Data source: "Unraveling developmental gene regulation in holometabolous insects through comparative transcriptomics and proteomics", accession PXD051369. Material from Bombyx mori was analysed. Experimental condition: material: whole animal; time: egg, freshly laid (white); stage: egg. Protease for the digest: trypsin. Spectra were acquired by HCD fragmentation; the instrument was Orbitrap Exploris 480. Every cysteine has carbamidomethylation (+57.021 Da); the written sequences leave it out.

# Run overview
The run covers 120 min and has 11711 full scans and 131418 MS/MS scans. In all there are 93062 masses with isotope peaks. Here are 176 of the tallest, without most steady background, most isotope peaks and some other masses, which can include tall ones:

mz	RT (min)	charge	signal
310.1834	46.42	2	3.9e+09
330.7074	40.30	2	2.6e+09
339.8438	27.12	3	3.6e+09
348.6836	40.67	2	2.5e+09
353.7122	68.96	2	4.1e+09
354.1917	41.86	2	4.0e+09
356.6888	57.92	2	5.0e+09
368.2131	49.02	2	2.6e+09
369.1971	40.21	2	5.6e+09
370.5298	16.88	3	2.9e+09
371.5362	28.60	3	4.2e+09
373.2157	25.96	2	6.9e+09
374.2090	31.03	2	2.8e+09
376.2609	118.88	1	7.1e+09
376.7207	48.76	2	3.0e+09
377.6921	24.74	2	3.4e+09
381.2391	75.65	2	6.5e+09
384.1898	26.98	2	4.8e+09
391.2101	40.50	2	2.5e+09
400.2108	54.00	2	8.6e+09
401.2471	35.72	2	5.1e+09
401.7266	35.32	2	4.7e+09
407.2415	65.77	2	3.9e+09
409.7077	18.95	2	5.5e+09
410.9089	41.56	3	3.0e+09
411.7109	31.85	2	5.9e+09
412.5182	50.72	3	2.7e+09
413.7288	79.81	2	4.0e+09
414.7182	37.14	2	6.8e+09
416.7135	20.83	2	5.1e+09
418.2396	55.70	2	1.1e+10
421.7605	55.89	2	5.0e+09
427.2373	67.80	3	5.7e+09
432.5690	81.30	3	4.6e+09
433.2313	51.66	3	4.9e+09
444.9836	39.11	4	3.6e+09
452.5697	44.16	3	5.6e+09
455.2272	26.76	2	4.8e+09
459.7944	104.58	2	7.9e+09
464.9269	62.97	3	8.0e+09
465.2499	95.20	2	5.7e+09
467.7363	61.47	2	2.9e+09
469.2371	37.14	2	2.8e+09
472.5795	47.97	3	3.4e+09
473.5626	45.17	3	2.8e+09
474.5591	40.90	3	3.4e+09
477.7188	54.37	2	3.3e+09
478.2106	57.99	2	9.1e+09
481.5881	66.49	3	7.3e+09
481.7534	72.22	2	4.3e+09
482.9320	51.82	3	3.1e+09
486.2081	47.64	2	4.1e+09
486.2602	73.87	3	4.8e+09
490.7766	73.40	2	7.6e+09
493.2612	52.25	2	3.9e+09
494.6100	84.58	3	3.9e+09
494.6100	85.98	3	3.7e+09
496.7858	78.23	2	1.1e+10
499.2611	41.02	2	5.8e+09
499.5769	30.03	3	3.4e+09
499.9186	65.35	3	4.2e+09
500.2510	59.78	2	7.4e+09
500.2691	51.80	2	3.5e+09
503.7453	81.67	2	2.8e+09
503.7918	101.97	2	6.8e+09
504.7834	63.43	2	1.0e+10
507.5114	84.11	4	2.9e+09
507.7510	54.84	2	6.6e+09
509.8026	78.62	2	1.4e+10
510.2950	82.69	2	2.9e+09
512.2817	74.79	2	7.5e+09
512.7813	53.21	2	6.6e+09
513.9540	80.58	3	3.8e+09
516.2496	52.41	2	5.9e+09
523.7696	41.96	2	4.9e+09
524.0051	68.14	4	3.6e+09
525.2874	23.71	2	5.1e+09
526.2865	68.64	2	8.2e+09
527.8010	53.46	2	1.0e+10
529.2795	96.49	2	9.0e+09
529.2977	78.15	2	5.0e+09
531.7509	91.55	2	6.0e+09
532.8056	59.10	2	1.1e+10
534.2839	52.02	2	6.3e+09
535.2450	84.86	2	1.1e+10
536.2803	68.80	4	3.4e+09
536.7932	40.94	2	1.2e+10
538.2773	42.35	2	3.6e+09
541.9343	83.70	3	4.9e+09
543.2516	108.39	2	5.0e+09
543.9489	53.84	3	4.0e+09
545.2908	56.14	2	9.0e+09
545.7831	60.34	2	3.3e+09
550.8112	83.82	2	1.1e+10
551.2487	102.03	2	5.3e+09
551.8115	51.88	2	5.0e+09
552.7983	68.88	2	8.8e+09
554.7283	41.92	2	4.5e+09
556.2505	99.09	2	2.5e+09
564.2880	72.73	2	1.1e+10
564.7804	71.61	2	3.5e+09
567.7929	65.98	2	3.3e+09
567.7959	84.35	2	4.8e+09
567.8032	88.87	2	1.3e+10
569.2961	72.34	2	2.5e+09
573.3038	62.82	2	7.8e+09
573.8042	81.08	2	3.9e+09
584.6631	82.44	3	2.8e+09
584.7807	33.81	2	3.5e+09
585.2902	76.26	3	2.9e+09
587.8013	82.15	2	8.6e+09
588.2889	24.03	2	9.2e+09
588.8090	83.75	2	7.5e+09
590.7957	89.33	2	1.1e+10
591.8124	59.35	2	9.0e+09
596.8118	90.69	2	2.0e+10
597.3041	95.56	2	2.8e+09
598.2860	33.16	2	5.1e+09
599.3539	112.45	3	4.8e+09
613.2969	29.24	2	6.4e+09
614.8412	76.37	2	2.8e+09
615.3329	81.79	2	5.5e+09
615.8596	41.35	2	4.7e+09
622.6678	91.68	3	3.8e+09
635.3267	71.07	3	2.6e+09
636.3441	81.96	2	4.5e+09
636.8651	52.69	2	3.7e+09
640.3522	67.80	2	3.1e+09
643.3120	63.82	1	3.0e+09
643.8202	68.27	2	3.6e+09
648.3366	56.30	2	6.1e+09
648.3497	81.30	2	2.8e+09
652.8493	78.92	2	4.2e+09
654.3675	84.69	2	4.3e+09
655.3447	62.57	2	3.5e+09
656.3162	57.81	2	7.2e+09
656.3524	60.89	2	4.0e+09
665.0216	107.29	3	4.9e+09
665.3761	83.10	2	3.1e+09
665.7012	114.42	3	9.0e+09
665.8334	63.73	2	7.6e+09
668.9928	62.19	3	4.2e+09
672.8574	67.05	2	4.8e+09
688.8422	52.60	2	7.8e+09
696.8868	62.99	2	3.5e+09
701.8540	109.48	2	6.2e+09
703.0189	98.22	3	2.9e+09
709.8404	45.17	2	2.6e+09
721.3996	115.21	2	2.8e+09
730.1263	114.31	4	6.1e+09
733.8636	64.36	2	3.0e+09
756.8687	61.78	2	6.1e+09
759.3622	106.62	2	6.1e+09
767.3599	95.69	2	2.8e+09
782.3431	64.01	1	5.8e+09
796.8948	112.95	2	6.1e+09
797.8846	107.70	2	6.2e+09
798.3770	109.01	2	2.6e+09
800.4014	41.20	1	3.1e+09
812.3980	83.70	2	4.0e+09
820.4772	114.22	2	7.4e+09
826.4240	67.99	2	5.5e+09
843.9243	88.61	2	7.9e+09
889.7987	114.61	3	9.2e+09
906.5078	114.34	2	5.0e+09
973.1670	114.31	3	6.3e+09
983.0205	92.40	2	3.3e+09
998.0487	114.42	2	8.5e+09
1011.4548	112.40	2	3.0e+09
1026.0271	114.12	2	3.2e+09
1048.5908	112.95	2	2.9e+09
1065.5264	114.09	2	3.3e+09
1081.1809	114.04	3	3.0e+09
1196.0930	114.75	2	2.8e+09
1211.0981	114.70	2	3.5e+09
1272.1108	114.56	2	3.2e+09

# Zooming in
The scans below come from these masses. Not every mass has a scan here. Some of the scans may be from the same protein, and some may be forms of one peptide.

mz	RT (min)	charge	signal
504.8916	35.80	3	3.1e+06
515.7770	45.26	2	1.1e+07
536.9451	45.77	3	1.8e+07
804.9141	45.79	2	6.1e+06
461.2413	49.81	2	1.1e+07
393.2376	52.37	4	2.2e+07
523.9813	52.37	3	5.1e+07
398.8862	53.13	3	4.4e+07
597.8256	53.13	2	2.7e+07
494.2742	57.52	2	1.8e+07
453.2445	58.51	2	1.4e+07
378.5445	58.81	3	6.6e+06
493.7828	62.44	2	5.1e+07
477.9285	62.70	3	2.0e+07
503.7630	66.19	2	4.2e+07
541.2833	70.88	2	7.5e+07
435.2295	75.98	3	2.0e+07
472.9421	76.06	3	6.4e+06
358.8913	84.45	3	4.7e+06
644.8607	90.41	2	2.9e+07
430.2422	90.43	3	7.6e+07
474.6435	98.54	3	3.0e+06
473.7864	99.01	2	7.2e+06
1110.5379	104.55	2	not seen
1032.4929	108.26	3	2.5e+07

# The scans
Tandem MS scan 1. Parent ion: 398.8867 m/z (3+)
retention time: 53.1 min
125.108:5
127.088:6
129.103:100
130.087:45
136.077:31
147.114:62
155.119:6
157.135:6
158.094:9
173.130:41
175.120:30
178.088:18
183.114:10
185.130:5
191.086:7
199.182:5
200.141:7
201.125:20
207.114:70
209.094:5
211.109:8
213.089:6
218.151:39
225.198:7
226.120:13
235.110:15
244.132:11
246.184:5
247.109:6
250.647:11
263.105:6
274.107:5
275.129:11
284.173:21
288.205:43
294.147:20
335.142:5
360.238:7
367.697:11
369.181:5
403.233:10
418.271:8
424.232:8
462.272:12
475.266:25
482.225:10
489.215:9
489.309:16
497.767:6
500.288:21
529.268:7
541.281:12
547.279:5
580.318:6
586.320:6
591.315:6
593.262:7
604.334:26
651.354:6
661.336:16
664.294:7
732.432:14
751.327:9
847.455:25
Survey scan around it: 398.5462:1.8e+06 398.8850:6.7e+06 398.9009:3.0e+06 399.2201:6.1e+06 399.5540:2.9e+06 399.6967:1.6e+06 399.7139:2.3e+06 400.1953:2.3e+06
Putative peptide: LSFDKDASIAK
Confidence: 0.99
From: Transaldolase (Q1HPK3)
Assignments:
* 129.103 = y1-H2O
* 147.114 = y1
* 130.087 = y1-NH3
* 173.130 = a2
* 218.151 = y2
* 604.334 = y6
* 847.455 = y8
* 201.125 = b2
* 489.309 = y5
* 732.432 = y7
* 541.281 = y10 2+
* 183.114 = b2-H2O
* 424.232 = y8 2+
* 418.271 = y4
* 200.141 = y2-H2O
* 586.320 = y6-H2O
* 591.315 = b5
* 497.767 = y9 2+
* 274.107 = int DAS

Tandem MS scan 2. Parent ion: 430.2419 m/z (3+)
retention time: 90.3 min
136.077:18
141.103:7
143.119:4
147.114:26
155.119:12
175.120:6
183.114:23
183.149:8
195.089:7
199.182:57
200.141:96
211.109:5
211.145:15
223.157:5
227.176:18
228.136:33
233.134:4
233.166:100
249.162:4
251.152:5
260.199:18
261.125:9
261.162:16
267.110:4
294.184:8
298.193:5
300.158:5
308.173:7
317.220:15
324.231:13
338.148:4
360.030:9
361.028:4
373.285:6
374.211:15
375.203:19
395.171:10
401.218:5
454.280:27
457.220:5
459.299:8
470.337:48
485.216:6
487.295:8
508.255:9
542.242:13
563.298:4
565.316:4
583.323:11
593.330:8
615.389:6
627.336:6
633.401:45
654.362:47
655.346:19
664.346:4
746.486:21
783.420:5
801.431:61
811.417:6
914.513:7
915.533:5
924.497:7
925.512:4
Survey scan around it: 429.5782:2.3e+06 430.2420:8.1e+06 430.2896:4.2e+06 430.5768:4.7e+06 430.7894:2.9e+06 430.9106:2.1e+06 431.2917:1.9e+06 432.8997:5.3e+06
Putative peptide: FINLFAEHGIK
Confidence: 0.99
From: Transaldolase (Q1HPK3)
Assignments:
* 233.166 = a2
* 801.431 = y7
* 654.362 = y6
* 454.280 = y4
* 147.114 = y1
* 375.203 = b3
* 260.199 = y2
* 261.162 = b2
* 317.220 = y3
* 583.323 = y5
* 395.171 = int AEHG
* 914.513 = y8
* 308.173 = int HGI
* 485.216 = int FAEH
* 401.218 = y7 2+
* 783.420 = y7-H2O
* 338.148 = int AEH
* 565.316 = y5-H2O
* 563.298 = b10-NH3 2+

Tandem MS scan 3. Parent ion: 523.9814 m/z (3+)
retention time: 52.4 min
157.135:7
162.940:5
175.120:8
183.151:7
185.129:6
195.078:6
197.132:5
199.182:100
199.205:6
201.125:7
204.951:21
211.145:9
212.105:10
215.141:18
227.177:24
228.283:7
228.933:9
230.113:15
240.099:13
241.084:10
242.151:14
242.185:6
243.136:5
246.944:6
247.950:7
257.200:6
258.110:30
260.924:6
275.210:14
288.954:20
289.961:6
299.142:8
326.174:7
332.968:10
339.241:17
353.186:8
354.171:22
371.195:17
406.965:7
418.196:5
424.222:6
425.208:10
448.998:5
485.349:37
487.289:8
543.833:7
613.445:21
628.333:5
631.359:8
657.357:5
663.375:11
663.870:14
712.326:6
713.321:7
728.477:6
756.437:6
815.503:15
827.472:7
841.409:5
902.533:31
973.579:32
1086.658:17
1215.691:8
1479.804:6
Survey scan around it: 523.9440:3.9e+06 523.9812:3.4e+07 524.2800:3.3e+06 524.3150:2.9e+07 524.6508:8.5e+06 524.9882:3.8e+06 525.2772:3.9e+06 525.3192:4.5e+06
Putative peptide: LLQELASSDKPLKK
Confidence: 0.99
From: Transaldolase (Q1HPK3)
Assignments:
* 199.182 = a2
* 485.349 = y4
* 973.579 = y9
* 902.533 = y8
* 258.110 = int QE
* 227.177 = b2
* 613.445 = y5
* 215.141 = int EL-CO
* 339.241 = int KPL
* 1086.658 = y10
* 371.195 = int LQE
* 230.113 = int QE-CO
* 815.503 = y7
* 663.870 = y12-NH3 2+
* 242.151 = int LQ
* 275.210 = y2
* 240.099 = int QE-H2O
* 663.375 = y12-H2O 2+
* 211.145 = int PL
* 487.289 = y9 2+
* 1215.691 = y11
* 353.186 = int LQE-H2O
* 157.135 = int LA-CO
* 183.151 = int PL-CO
* 543.833 = y10 2+
* 728.477 = y6
* 185.129 = int LA
* 257.200 = y2-H2O
* 418.196 = int SSDK
* 243.136 = int EL

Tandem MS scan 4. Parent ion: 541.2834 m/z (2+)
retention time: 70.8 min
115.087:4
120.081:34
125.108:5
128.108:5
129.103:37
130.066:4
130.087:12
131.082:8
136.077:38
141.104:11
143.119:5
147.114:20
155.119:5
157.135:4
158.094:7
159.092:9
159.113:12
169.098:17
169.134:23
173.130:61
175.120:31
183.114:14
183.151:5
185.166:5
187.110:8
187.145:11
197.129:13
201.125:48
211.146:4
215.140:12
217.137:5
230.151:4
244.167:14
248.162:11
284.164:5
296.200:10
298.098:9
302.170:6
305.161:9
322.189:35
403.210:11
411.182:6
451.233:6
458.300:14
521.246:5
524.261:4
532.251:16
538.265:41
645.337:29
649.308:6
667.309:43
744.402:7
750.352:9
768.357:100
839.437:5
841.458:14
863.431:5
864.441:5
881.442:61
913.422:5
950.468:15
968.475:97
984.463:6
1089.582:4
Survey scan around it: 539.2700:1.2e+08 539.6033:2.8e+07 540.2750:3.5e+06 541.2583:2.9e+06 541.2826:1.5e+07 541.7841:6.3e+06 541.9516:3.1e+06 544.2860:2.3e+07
Putative peptide: ISLTESEFR
Confidence: 0.99
From: Transaldolase (Q1HPK3)
Assignments:
* 768.357 = y6
* 968.475 = y8
* 881.442 = y7
* 173.130 = a2
* 201.125 = b2
* 667.309 = y5
* 538.265 = y4
* 322.189 = y2
* 120.081 = F immonium
* 175.120 = y1
* 950.468 = y8-H2O
* 183.114 = b2-H2O
* 197.129 = int LT-H2O
* 215.140 = int LT
* 187.145 = int LT-CO
* 296.200 = b3-H2O
* 305.161 = y2-NH3
* 750.352 = y6-H2O
* 158.094 = y1-NH3
* 451.233 = y3
* 864.441 = y7-H2O isotope
* 863.431 = y7-H2O

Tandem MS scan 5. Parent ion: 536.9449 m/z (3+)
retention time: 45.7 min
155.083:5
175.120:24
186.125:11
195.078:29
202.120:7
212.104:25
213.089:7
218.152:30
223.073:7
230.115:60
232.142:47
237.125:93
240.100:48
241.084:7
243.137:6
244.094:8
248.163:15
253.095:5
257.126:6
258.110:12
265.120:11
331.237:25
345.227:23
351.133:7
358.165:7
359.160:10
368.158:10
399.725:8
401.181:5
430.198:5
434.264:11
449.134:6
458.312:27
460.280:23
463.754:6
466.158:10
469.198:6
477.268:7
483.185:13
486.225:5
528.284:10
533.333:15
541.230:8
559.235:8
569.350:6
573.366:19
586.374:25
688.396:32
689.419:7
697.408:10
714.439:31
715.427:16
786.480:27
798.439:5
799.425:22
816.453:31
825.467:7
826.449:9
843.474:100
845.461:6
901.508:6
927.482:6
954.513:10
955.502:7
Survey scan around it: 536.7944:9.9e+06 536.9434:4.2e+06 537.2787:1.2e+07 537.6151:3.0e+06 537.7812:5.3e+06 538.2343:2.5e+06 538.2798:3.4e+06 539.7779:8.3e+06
Putative peptide: TYEGKEDPGVVSVTK
Confidence: 0.99
From: Transaldolase (Q1HPK3)
Assignments:
* 237.125 = a2
* 786.480 = y8
* 533.333 = y5
* 248.163 = y2
* 265.120 = b2
* 434.264 = y4
* 689.419 = y7
* 901.508 = y9
Looks chimeric with: TQEQQLIGR [z=2] - y1 175.120, b2 230.115, y2 232.142, y3 345.227, b3 359.160, y4 458.312, y5 586.374, y7 843.474

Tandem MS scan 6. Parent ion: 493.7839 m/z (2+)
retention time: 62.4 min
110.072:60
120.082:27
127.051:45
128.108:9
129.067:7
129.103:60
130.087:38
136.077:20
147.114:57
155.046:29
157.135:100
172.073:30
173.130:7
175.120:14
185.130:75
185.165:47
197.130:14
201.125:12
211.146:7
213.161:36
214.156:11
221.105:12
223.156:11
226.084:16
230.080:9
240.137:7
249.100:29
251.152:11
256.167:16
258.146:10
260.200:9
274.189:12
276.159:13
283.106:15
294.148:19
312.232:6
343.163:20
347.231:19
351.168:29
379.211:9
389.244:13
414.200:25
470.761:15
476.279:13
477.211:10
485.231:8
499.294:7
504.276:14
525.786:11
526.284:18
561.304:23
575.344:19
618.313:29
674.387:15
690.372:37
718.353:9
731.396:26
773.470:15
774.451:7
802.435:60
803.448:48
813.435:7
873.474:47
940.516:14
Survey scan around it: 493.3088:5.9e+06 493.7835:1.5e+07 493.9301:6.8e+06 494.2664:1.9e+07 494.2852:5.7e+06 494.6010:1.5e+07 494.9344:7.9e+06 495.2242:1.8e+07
Putative peptide: LAALNDIEK
Confidence: 0.99
From: Transaldolase (Q1HPK3)
Assignments:
* 157.135 = a2
* 185.130 = b2
* 802.435 = y7
* 129.103 = y1-H2O
* 147.114 = y1
* 873.474 = y8
* 130.087 = y1-NH3
* 618.313 = y5
* 731.396 = y6
* 414.200 = int ALND
* 343.163 = int LND
* 256.167 = b3
* 276.159 = y2
* 389.244 = y3
* 258.146 = y2-H2O

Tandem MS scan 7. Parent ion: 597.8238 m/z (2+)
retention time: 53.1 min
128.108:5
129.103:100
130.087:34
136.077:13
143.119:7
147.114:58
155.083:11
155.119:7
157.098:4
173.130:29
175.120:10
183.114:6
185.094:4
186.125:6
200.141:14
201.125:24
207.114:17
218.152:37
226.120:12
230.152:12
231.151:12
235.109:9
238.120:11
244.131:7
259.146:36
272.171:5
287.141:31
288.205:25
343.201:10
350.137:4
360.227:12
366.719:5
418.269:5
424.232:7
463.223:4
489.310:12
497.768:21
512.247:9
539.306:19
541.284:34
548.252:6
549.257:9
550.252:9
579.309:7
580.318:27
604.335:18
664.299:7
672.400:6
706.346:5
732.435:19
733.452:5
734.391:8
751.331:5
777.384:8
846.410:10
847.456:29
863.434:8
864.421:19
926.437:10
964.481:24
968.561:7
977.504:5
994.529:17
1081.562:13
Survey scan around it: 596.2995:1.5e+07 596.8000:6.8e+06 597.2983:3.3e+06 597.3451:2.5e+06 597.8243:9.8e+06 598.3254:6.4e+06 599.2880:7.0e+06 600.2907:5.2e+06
The same neutral mass as scan 1, at another charge and at about the same time. Shared peaks include scan 1's y4, y5, y6, y7, y8, y8 2+, y9 2+ and y10 2+.
Putative peptide: LSFDKDASIAK
Confidence: 0.99
From: Transaldolase (Q1HPK3)
Assignments:
* 129.103 = y1-H2O
* 147.114 = y1
* 218.152 = y2
* 541.284 = y10 2+
* 130.087 = y1-NH3
* 173.130 = a2
* 847.456 = y8
* 201.125 = b2
* 497.768 = y9 2+
* 732.435 = y7
* 864.421 = b8
* 604.335 = y6
* 994.529 = y9
* 207.114 = int SF-CO
* 200.141 = y2-H2O
* 1081.562 = y10
* 489.310 = y5
* 343.201 = int ASIA
* 846.410 = b8-H2O
* 235.109 = int SF
* 777.384 = b7
* 244.131 = int DK
* 424.232 = y8 2+
* 183.114 = b2-H2O
* 418.269 = y4
* 706.346 = b6
* 366.719 = y7 2+
* 977.504 = b9
* 350.137 = int SFD
* 463.223 = b4

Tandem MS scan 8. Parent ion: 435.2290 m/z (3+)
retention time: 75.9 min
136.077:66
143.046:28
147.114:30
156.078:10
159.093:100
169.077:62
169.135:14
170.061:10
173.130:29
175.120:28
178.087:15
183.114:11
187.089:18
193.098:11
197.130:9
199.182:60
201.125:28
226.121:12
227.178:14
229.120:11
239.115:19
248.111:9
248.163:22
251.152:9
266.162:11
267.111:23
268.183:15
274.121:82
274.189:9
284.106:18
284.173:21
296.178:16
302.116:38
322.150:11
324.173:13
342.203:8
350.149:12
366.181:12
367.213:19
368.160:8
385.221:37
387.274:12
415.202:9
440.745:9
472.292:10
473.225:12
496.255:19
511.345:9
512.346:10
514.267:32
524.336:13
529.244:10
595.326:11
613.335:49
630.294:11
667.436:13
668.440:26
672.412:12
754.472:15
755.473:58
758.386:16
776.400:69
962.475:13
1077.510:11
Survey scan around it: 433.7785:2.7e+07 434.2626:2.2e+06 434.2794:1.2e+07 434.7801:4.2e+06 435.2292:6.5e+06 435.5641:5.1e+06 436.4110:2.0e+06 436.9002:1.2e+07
Putative peptide: ILDWYVEHTK
Confidence: 0.99
From: Transaldolase (Q1HPK3)
Assignments:
* 159.093 = W immonium
* 274.121 = int DW-CO
* 776.400 = y6
* 136.077 = Y immonium
* 199.182 = a2
* 613.335 = y5
* 302.116 = int DW
* 385.221 = y3
* 514.267 = y4
* 147.114 = y1
* 201.125 = int LD-CO
* 267.111 = int EH
* 248.163 = y2
* 239.115 = int HT
* 367.213 = y3-H2O
* 496.255 = y4-H2O
* 758.386 = y6-H2O
* 227.178 = b2
* 962.475 = y7
* 366.181 = int VEH
* 350.149 = int EHT-H2O
* 473.225 = y7-NH3 2+
* 229.120 = int LD
* 1077.510 = y8
* 595.326 = y5-H2O
* 529.244 = int YVEH
* 415.202 = int LDW
* 368.160 = int EHT
* 342.203 = b3

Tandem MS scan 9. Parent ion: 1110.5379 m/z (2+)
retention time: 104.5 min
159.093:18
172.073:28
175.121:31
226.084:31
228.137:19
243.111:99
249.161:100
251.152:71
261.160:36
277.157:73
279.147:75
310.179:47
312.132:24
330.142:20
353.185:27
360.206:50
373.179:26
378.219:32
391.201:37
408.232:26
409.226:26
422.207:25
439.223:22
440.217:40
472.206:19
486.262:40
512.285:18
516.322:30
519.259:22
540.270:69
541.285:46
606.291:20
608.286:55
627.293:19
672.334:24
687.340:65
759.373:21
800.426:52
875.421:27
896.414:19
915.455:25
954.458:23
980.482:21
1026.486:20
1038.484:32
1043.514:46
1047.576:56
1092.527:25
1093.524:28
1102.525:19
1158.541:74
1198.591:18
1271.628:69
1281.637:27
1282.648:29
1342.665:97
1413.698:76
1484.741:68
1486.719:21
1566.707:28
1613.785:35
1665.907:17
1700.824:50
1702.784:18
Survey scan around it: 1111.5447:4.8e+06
Putative peptide: YLNQSEAAALDQDLFTEYK as its M+1 isotope
Confidence: 0.99
From: NAD(P)H-hydrate epimerase (A0A8R1WFV6)
Assignments:
* 249.161 = a2
* 243.111 = int NQ
* 1342.665 = y11
* 1413.698 = y12
* 1158.541 = y9
* 277.157 = b2
* 540.270 = y4
* 1271.628 = y10
* 1484.741 = y13
* 687.340 = y5
* 800.426 = y6
* 1700.824 = y15
* 310.179 = y2
* 1043.514 = y8
* 391.201 = b3
* 261.160 = int LF
* 1613.785 = y14
* 915.455 = y7
* 312.132 = int NQS-H2O
* 519.259 = b4
* 439.223 = y3
* 606.291 = b5
* 1026.486 = y8-NH3
* 330.142 = int NQS
* 228.137 = int LN
* 472.206 = int LDQD

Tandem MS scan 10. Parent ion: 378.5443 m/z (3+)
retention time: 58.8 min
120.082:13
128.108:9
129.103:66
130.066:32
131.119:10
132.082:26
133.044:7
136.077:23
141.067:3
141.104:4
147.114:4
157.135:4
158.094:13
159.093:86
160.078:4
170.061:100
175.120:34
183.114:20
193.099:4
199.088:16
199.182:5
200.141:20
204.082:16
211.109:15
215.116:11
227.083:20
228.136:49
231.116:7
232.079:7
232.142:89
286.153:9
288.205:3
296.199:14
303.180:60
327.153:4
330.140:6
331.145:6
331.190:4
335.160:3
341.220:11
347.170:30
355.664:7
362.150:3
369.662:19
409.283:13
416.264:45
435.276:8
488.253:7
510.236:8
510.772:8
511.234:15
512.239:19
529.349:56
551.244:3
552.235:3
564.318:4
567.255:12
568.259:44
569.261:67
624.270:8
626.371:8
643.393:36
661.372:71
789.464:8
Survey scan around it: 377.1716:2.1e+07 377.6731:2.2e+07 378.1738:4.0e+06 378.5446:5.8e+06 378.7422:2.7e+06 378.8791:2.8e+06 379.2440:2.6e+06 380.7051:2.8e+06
Putative peptide: LCAKPEFLR
Confidence: 0.90
From: NAD(P)H-hydrate epimerase (A0A8R1WFV6)
Assignments:
* 661.372 = y5
* 175.120 = y1
* 120.082 = F immonium
* 158.094 = y1-NH3
* 789.464 = y6
* 435.276 = y3
* 510.772 = y8 2+
* 133.044 = C(cam) immonium
* 327.153 = b3-H2O
* 564.318 = y4
* 331.190 = y5 2+
* 288.205 = y2

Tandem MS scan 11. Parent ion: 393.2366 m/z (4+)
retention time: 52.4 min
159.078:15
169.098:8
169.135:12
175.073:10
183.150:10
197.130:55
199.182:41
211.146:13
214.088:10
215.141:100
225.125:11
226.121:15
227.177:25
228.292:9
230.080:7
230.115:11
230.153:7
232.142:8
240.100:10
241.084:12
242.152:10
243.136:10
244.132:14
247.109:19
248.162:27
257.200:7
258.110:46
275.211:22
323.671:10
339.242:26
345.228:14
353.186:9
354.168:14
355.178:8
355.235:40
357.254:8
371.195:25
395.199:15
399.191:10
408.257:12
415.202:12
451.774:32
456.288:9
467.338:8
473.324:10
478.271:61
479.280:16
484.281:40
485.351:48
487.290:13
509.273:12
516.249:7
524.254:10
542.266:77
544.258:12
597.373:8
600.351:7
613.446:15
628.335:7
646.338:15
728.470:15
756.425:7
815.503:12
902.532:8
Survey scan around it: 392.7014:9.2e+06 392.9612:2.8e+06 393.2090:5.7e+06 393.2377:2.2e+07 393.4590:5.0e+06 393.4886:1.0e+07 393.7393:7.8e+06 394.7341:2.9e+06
Same neutral mass as scan 3, in a different charge state and at about the same time. Recurring here: that scan's b2, y2, y4, y5, y6, y7, y8 and y9 2+.
Putative peptide: LLQELASSDKPLKK
Confidence: 0.99
From: Transaldolase (Q1HPK3)
Assignments:
* 485.351 = y4
* 199.182 = a2
* 484.281 = b4
* 355.235 = b3
* 451.774 = y8 2+
* 339.242 = int KPL
* 227.177 = b2
* 371.195 = int LQE
* 275.211 = y2
* 613.446 = y5
* 728.470 = y6
* 487.290 = y9 2+
* 815.503 = y7
* 408.257 = y7 2+
* 456.288 = a4
* 353.186 = int LQE-H2O
* 597.373 = b5
* 467.338 = y4-H2O
* 902.532 = y8
* 257.200 = y2-H2O

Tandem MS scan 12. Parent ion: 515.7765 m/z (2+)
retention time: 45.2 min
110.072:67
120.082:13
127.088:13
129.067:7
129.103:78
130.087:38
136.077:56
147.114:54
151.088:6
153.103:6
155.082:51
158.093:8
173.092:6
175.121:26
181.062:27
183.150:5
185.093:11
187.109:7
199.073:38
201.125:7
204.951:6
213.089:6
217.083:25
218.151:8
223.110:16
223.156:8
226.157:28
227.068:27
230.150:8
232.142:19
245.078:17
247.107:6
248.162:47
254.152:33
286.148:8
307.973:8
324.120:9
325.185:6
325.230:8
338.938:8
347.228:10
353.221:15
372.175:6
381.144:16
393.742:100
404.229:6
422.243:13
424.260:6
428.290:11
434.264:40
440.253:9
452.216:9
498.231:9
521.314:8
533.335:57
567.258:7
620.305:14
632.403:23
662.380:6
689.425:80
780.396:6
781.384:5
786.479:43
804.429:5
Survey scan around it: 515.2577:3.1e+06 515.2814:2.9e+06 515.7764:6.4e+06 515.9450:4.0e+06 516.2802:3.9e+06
Against scan 5, the neutral mass is about 578.27 Da lighter. Shared peaks include that scan's y2, y4, y5, y7 and y8.
Putative peptide: EDPGVVSVTK
Confidence: 0.99
From: Transaldolase (Q1HPK3)
Assignments:
* 393.742 = y8 2+
* 689.425 = y7
* 129.103 = y1-H2O
* 533.335 = y5
* 147.114 = y1
* 155.082 = int PG
* 248.162 = y2
* 786.479 = y8
* 434.264 = y4
* 130.087 = y1-NH3
* 254.152 = int PGV
* 227.068 = b2-H2O
* 217.083 = a2
* 632.403 = y6
* 245.078 = b2
* 381.144 = b4-H2O
* 353.221 = int PGVV
* 127.088 = int PG-CO
* 185.093 = int DP-CO
* 347.228 = y3
* 440.253 = int PGVVS
* 324.120 = b3-H2O
* 230.150 = y2-H2O
* 187.109 = int VS
* 201.125 = int VT
* 213.089 = int DP

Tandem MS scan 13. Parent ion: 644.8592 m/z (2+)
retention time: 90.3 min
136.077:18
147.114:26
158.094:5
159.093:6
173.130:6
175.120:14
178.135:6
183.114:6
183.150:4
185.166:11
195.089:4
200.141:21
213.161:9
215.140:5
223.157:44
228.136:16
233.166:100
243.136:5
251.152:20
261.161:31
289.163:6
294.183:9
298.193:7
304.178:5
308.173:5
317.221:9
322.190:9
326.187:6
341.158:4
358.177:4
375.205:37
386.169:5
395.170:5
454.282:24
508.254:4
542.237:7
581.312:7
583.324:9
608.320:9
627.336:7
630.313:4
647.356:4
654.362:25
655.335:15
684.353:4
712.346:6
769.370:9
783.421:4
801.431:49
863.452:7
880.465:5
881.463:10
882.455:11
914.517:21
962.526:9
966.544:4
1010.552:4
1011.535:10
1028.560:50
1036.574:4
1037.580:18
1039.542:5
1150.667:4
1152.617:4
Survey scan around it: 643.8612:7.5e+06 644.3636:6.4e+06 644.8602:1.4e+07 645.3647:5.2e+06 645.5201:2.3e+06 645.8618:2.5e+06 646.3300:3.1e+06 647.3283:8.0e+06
Same neutral mass as scan 2, at another charge and at about the same time. Recurring here: that scan's b3, y1, y3, y4, y5, y6, y7 and y8.
Putative peptide: FINLFAEHGIK
Confidence: 0.99
From: Transaldolase (Q1HPK3)
Assignments:
* 233.166 = a2
* 1028.560 = y9
* 801.431 = y7
* 375.205 = b3
* 261.161 = b2
* 147.114 = y1
* 654.362 = y6
* 454.282 = y4
* 914.517 = y8
* 200.141 = int IN-CO
* 228.136 = int IN
* 1011.535 = y9-NH3
* 583.324 = y5
* 317.221 = y3
* 395.170 = int AEHG
* 308.173 = int HGI
* 195.089 = int HG
* 783.421 = y7-H2O
* 358.177 = b3-NH3
* 1010.552 = y9-H2O

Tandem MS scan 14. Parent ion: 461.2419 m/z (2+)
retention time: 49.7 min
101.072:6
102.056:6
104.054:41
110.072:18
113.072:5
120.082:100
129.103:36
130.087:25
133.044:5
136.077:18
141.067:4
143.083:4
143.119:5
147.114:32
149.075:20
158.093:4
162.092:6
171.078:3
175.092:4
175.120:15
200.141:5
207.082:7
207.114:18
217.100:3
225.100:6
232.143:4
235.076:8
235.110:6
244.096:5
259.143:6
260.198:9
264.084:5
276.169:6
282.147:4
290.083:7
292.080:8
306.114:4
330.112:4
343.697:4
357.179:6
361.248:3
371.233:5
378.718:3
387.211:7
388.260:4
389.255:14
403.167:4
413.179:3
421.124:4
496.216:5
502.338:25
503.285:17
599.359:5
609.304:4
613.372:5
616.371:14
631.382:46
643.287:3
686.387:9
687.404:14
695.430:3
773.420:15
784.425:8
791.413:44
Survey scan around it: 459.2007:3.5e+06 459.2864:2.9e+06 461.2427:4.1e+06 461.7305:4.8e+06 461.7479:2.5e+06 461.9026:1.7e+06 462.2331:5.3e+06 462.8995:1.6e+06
Putative peptide: M(ox)SALDQLK
Confidence: 0.99
From: Transaldolase (Q1HPK3)
Assignments:
* 104.054 = M immonium
* 129.103 = y1-H2O
* 147.114 = y1
* 130.087 = y1-NH3
* 503.285 = y4
* 616.371 = y5
* 687.404 = y6
* 260.198 = y2
* 235.076 = b2
* 207.082 = a2
* 357.179 = int LDQ
* 101.072 = Q immonium
* 371.233 = y3-NH3
* 388.260 = y3
* 306.114 = b3
* 171.078 = b2-CH4SO
* 378.718 = y7-H2O 2+

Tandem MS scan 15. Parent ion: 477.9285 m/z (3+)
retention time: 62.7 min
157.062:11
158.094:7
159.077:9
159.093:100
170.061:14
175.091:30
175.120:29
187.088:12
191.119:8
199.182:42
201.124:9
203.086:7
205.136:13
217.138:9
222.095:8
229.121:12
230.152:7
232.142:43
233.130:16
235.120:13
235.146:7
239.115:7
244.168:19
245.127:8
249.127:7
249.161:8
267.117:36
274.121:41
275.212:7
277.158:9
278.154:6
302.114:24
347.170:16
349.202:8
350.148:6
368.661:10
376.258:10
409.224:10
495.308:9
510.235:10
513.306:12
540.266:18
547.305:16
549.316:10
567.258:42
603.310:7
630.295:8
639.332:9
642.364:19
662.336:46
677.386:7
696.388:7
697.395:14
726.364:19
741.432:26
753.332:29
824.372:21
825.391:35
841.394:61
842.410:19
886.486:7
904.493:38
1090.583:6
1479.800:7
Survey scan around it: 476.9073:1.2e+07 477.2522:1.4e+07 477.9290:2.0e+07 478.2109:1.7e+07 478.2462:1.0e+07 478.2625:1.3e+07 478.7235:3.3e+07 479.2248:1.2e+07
Compared with scan 8, the neutral mass is about 128.10 Da heavier. Moved by the same mass: that scan's y1 to 275.212 (y2 here), y2 to 376.258 (y3 here), y4 to 642.364 (y5 here), y5 to 741.432 (y6 here), y6 to 904.493 (y7 here).
Putative peptide: ILDWYVEHTKK
Confidence: 0.99
From: Transaldolase (Q1HPK3)
Assignments:
* 159.093 = W immonium
* 199.182 = a2
* 904.493 = y7
* 741.432 = y6
* 642.364 = y5
* 376.258 = y3
* 495.308 = y4-H2O
* 886.486 = y7-H2O
* 603.310 = y9 2+
* 275.212 = y2
* 1090.583 = y8

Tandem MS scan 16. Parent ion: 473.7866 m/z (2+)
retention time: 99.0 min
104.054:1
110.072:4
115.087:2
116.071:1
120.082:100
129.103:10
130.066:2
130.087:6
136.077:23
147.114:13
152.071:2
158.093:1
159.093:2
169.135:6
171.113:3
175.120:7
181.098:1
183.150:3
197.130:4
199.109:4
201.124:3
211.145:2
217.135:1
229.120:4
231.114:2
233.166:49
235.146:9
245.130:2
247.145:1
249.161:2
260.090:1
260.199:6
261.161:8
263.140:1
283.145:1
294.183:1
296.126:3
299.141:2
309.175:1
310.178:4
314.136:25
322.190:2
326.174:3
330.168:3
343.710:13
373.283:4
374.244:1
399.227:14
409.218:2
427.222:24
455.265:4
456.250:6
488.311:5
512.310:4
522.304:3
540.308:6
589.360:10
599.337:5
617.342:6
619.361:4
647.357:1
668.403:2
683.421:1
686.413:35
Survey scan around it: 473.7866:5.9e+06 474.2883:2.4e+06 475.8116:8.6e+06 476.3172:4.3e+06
Putative peptide: FLPTDILK
Confidence: 0.99
From: NAD(P)H-hydrate epimerase (A0A8R1WFV6)
Assignments:
* 120.082 = F immonium
* 233.166 = a2
* 686.413 = y6
* 314.136 = int PTD
* 427.222 = int LPTD
* 147.114 = y1
* 343.710 = y6 2+
* 129.103 = y1-H2O
* 589.360 = y5
* 261.161 = b2
* 130.087 = y1-NH3
* 260.199 = y2
* 540.308 = int PTDIL
* 488.311 = y4
* 373.283 = y3
* 229.120 = int DI
* 199.109 = int PT
* 201.124 = int DI-CO
* 183.150 = int LP-CO
* 330.168 = int TDI
* 296.126 = int PTD-H2O
* 171.113 = int PT-CO
* 668.403 = y6-H2O
* 211.145 = int LP
* 181.098 = int PT-H2O

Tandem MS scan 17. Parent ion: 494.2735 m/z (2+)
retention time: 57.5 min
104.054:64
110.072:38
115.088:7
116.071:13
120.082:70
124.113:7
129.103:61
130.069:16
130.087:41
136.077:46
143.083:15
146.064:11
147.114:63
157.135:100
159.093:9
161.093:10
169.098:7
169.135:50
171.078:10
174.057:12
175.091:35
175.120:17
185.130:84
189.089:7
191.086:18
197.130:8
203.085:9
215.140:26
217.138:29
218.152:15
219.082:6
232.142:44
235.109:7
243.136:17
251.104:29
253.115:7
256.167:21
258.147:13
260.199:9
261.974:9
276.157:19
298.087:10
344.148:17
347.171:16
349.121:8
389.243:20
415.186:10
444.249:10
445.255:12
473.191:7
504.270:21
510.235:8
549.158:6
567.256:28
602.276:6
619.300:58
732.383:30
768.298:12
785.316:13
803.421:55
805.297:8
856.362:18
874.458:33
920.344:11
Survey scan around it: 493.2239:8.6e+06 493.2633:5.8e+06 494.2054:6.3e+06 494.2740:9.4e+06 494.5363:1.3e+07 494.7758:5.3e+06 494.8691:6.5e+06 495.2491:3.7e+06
Against scan 6, the neutral mass is about 0.98 Da heavier. The peaks in common include that scan's b2, b3, y1, y2 and y3. Shifted by that mass: scan 6's y5 to 619.300, y6 to 732.383, y7 to 803.421, y8 to 874.458.
Putative peptide: LAALN(deam)DIEK
Confidence: 0.99
From: Transaldolase (Q1HPK3)
Assignments:
* 157.135 = a2
* 185.130 = b2
* 147.114 = y1
* 129.103 = y1-H2O
* 619.300 = y5
* 803.421 = y7
* 130.087 = y1-NH3
* 874.458 = y8
* 732.383 = y6
* 504.270 = y4
* 256.167 = b3
* 389.243 = y3
* 276.157 = y2
* 344.148 = int LN(deam)D
* 258.147 = y2-H2O
* 415.186 = int ALN(deam)D
* 473.191 = int N(deam)DIE
* 602.276 = y5-NH3

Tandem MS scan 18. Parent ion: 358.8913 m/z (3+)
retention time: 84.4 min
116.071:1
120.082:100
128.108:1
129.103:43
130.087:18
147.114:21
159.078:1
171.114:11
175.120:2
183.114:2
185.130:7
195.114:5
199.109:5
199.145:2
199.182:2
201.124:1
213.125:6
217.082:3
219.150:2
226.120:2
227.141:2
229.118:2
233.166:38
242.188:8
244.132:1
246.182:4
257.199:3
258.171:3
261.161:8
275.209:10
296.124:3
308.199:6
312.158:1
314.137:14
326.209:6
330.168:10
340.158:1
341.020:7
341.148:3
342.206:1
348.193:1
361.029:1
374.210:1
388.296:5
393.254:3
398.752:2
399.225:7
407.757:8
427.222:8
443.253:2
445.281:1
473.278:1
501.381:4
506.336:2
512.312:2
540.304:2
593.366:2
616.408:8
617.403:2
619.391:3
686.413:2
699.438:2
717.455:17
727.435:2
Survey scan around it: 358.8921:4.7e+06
Against scan 16, this peptide measures about 128.09 Da heavier. Shared peaks include that scan's b2 and y1. Moved by the same mass, divided by the ion's charge: scan 16's y2 to 388.296 (y3 here), y3 to 501.381 (y4 here), y4 to 616.408 (y5 here), y5 to 717.455 (y6 here), y6 2+ to 407.757 (y7 2+ here).
Putative peptide: FLPTDILKK
Confidence: 0.99
From: NAD(P)H-hydrate epimerase (A0A8R1WFV6)
Assignments:
* 120.082 = F immonium
* 129.103 = y1-H2O
* 233.166 = a2
* 147.114 = y1
* 130.087 = y1-NH3
* 717.455 = y6
* 314.137 = int PTD
* 171.114 = int PT-CO
* 275.209 = y2
* 330.168 = int TDI
* 427.222 = int LPTD
* 242.188 = int LK
* 616.408 = y5
* 407.757 = y7 2+
* 261.161 = b2
* 388.296 = y3
* 199.109 = int PT
* 501.381 = y4
* 296.124 = int PTD-H2O
* 257.199 = y2-H2O
* 217.082 = int TD
* 229.118 = int DI
* 443.253 = int TDIL
* 699.438 = y6-H2O
* 398.752 = y7-H2O 2+
* 540.304 = int PTDIL
* 201.124 = int DI-CO
* 312.158 = int TDI-H2O
* 342.206 = int DIL

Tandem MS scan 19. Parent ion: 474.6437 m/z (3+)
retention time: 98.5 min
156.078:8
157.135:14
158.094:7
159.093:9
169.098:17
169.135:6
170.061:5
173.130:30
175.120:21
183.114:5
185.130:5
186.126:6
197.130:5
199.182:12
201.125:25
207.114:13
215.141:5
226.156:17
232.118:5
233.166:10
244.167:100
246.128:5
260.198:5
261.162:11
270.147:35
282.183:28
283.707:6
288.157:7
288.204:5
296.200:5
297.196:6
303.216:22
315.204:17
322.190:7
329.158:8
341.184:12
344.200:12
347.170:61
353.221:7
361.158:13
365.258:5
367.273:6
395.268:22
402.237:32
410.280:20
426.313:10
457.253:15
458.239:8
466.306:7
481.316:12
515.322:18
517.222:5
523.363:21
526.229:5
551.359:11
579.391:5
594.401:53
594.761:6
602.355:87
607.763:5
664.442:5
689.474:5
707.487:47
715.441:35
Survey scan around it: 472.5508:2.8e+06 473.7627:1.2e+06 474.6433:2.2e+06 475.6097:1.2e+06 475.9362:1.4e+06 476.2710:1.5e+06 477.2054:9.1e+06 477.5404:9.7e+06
Putative peptide: ALKPALLISLSAPK
Confidence: 0.99
From: NAD(P)H-hydrate epimerase (A0A8R1WFV6)
Assignments:
* 244.167 = y2
* 602.355 = y6
* 594.401 = b6
* 707.487 = b7
* 270.147 = int SLS-H2O
* 715.441 = y7
* 402.237 = y4
* 173.130 = int IS-CO
* 282.183 = int PAL
* 201.125 = int IS
* 395.268 = int PALL
* 410.280 = b4
* 515.322 = y5
* 315.204 = y3
* 169.098 = int PA
* 226.156 = y2-H2O
* 157.135 = a2
* 481.316 = b5
* 288.157 = int SLS
* 297.196 = y3-H2O
* 197.130 = b4-NH3 2+
* 689.474 = b7-H2O
* 183.114 = int IS-H2O
* 185.130 = b2
* 296.200 = b3-NH3

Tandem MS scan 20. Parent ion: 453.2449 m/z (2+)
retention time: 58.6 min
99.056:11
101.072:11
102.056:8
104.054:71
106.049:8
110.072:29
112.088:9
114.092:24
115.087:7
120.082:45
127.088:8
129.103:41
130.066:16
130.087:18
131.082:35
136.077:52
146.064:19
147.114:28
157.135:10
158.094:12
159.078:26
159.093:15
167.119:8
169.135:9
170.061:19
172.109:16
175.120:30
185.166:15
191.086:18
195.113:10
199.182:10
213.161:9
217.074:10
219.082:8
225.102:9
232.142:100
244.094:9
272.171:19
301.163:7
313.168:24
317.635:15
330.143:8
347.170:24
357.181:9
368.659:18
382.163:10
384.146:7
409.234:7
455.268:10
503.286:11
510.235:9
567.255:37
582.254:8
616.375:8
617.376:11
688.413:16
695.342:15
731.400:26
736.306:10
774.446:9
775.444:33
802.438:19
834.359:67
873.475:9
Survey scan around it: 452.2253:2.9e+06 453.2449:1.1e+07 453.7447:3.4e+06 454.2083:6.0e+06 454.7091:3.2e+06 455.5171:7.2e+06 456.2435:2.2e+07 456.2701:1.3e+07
Against scan 14, this peptide measures about 15.99 Da lighter. Recurring here: scan 14's y1, y4 and y5. Shifted by that mass: that scan's b2 to 219.082.
Putative peptide: MSALDQLK
Confidence: 0.90
From: Transaldolase (Q1HPK3)
Assignments:
* 104.054 = M immonium
* 129.103 = y1-H2O
* 147.114 = y1
* 191.086 = a2
* 130.087 = y1-NH3
* 101.072 = Q immonium
* 503.286 = y4
* 774.446 = y7
* 616.375 = y5
* 219.082 = b2

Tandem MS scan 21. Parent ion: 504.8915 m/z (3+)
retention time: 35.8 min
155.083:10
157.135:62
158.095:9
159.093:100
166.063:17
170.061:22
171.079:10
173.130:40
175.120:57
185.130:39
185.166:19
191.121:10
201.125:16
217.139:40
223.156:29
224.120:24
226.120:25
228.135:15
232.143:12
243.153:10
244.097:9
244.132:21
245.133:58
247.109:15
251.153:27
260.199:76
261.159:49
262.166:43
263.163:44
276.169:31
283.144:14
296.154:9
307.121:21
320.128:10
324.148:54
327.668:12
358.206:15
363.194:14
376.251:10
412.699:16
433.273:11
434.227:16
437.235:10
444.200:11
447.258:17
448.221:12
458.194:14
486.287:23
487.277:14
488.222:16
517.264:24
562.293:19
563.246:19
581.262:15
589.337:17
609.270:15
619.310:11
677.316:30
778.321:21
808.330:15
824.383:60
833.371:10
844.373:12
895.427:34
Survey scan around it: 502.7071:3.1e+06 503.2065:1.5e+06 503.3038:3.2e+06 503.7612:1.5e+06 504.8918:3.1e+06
Putative peptide: WHLNEDHM(ox)ATDK
Confidence: 0.90
From: Transaldolase (Q1HPK3)
Assignments:
* 159.093 = W immonium
* 324.148 = b2
* 517.264 = y5-CH4SO
* 244.132 = y2-H2O
* 778.321 = b6-NH3
* 563.246 = y5-H2O
* 434.227 = y4
* 581.262 = y5
* 363.194 = y3
* 458.194 = b7-NH3 2+
* 437.235 = b3
* 296.154 = a2

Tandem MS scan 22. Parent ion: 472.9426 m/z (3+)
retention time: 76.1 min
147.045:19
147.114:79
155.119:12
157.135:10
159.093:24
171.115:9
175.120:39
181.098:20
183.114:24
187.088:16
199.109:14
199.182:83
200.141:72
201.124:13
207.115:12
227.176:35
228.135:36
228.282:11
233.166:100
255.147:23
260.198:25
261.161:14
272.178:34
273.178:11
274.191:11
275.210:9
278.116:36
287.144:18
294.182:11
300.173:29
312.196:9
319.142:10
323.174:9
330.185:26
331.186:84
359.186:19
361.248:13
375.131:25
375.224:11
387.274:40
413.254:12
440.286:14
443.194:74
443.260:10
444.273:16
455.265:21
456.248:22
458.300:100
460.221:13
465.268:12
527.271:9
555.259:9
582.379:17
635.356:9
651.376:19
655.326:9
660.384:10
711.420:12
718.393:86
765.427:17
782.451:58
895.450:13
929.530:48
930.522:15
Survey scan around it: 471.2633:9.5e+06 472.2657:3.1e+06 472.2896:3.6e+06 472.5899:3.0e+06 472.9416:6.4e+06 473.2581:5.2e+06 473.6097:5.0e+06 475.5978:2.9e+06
Relative to scan 2, the neutral mass is about 128.10 Da heavier. The peaks in common include that scan's b2 and y1. Moved by the same mass, divided by the ion's charge: scan 2's y4 to 582.379 (y5 here), y5 to 711.420 (y6 here), y6 to 782.451 (y7 here), y7 to 929.530 (y8 here), y7 2+ to 465.268 (y8 2+ here).
Putative peptide: FINLFAEHGIKK
Confidence: 0.98
From: Transaldolase (Q1HPK3)
Assignments:
* 233.166 = a2
* 147.114 = y1
* 782.451 = y7
* 929.530 = y8
* 582.379 = y5
* 765.427 = y7-NH3
* 261.161 = b2
* 465.268 = y8 2+
* 711.420 = y6
* 635.356 = b5
* 275.210 = y2

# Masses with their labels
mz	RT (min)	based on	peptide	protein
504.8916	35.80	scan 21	WHLNEDHM(ox)ATDK	Transaldolase (Q1HPK3)
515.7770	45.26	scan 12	EDPGVVSVTK	Transaldolase (Q1HPK3)
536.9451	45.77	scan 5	TYEGKEDPGVVSVTK	Transaldolase (Q1HPK3)
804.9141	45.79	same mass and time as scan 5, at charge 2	TYEGKEDPGVVSVTK	Transaldolase (Q1HPK3)
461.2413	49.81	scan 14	M(ox)SALDQLK	Transaldolase (Q1HPK3)
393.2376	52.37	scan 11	LLQELASSDKPLKK	Transaldolase (Q1HPK3)
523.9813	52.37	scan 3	LLQELASSDKPLKK	Transaldolase (Q1HPK3)
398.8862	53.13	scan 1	LSFDKDASIAK	Transaldolase (Q1HPK3)
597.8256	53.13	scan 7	LSFDKDASIAK	Transaldolase (Q1HPK3)
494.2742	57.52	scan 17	LAALN(deam)DIEK	Transaldolase (Q1HPK3)
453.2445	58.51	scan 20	MSALDQLK	Transaldolase (Q1HPK3)
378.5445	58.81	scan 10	LCAKPEFLR	NAD(P)H-hydrate epimerase (A0A8R1WFV6)
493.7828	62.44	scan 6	LAALNDIEK	Transaldolase (Q1HPK3)
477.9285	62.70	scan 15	ILDWYVEHTKK	Transaldolase (Q1HPK3)
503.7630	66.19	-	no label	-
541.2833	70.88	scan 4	ISLTESEFR	Transaldolase (Q1HPK3)
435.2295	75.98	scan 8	ILDWYVEHTK	Transaldolase (Q1HPK3)
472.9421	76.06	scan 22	FINLFAEHGIKK	Transaldolase (Q1HPK3)
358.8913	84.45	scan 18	FLPTDILKK	NAD(P)H-hydrate epimerase (A0A8R1WFV6)
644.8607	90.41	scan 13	FINLFAEHGIK	Transaldolase (Q1HPK3)
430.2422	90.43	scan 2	FINLFAEHGIK	Transaldolase (Q1HPK3)
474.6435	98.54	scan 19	ALKPALLISLSAPK	NAD(P)H-hydrate epimerase (A0A8R1WFV6)
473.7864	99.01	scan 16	FLPTDILK	NAD(P)H-hydrate epimerase (A0A8R1WFV6)
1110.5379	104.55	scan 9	YLNQSEAAALDQDLFTEYK as its M+1 isotope	NAD(P)H-hydrate epimerase (A0A8R1WFV6)
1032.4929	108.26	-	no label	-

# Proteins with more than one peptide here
- Scans 1, 2, 3, 4, 5, 6, 7, 8, 11, 12, 13, 14, 15, 17, 20, 21 and 22: 12 peptides of Transaldolase (Q1HPK3). These scans cover residues 12-19, 111-121, 125-136, 193-218, 258-271 and 277-306 of its 332 residues.
- Scans 9, 10, 16, 18 and 19: 5 peptides of NAD(P)H-hydrate epimerase (A0A8R1WFV6). These scans cover residues 37-55, 207-229 and 239-247 of its 266 residues.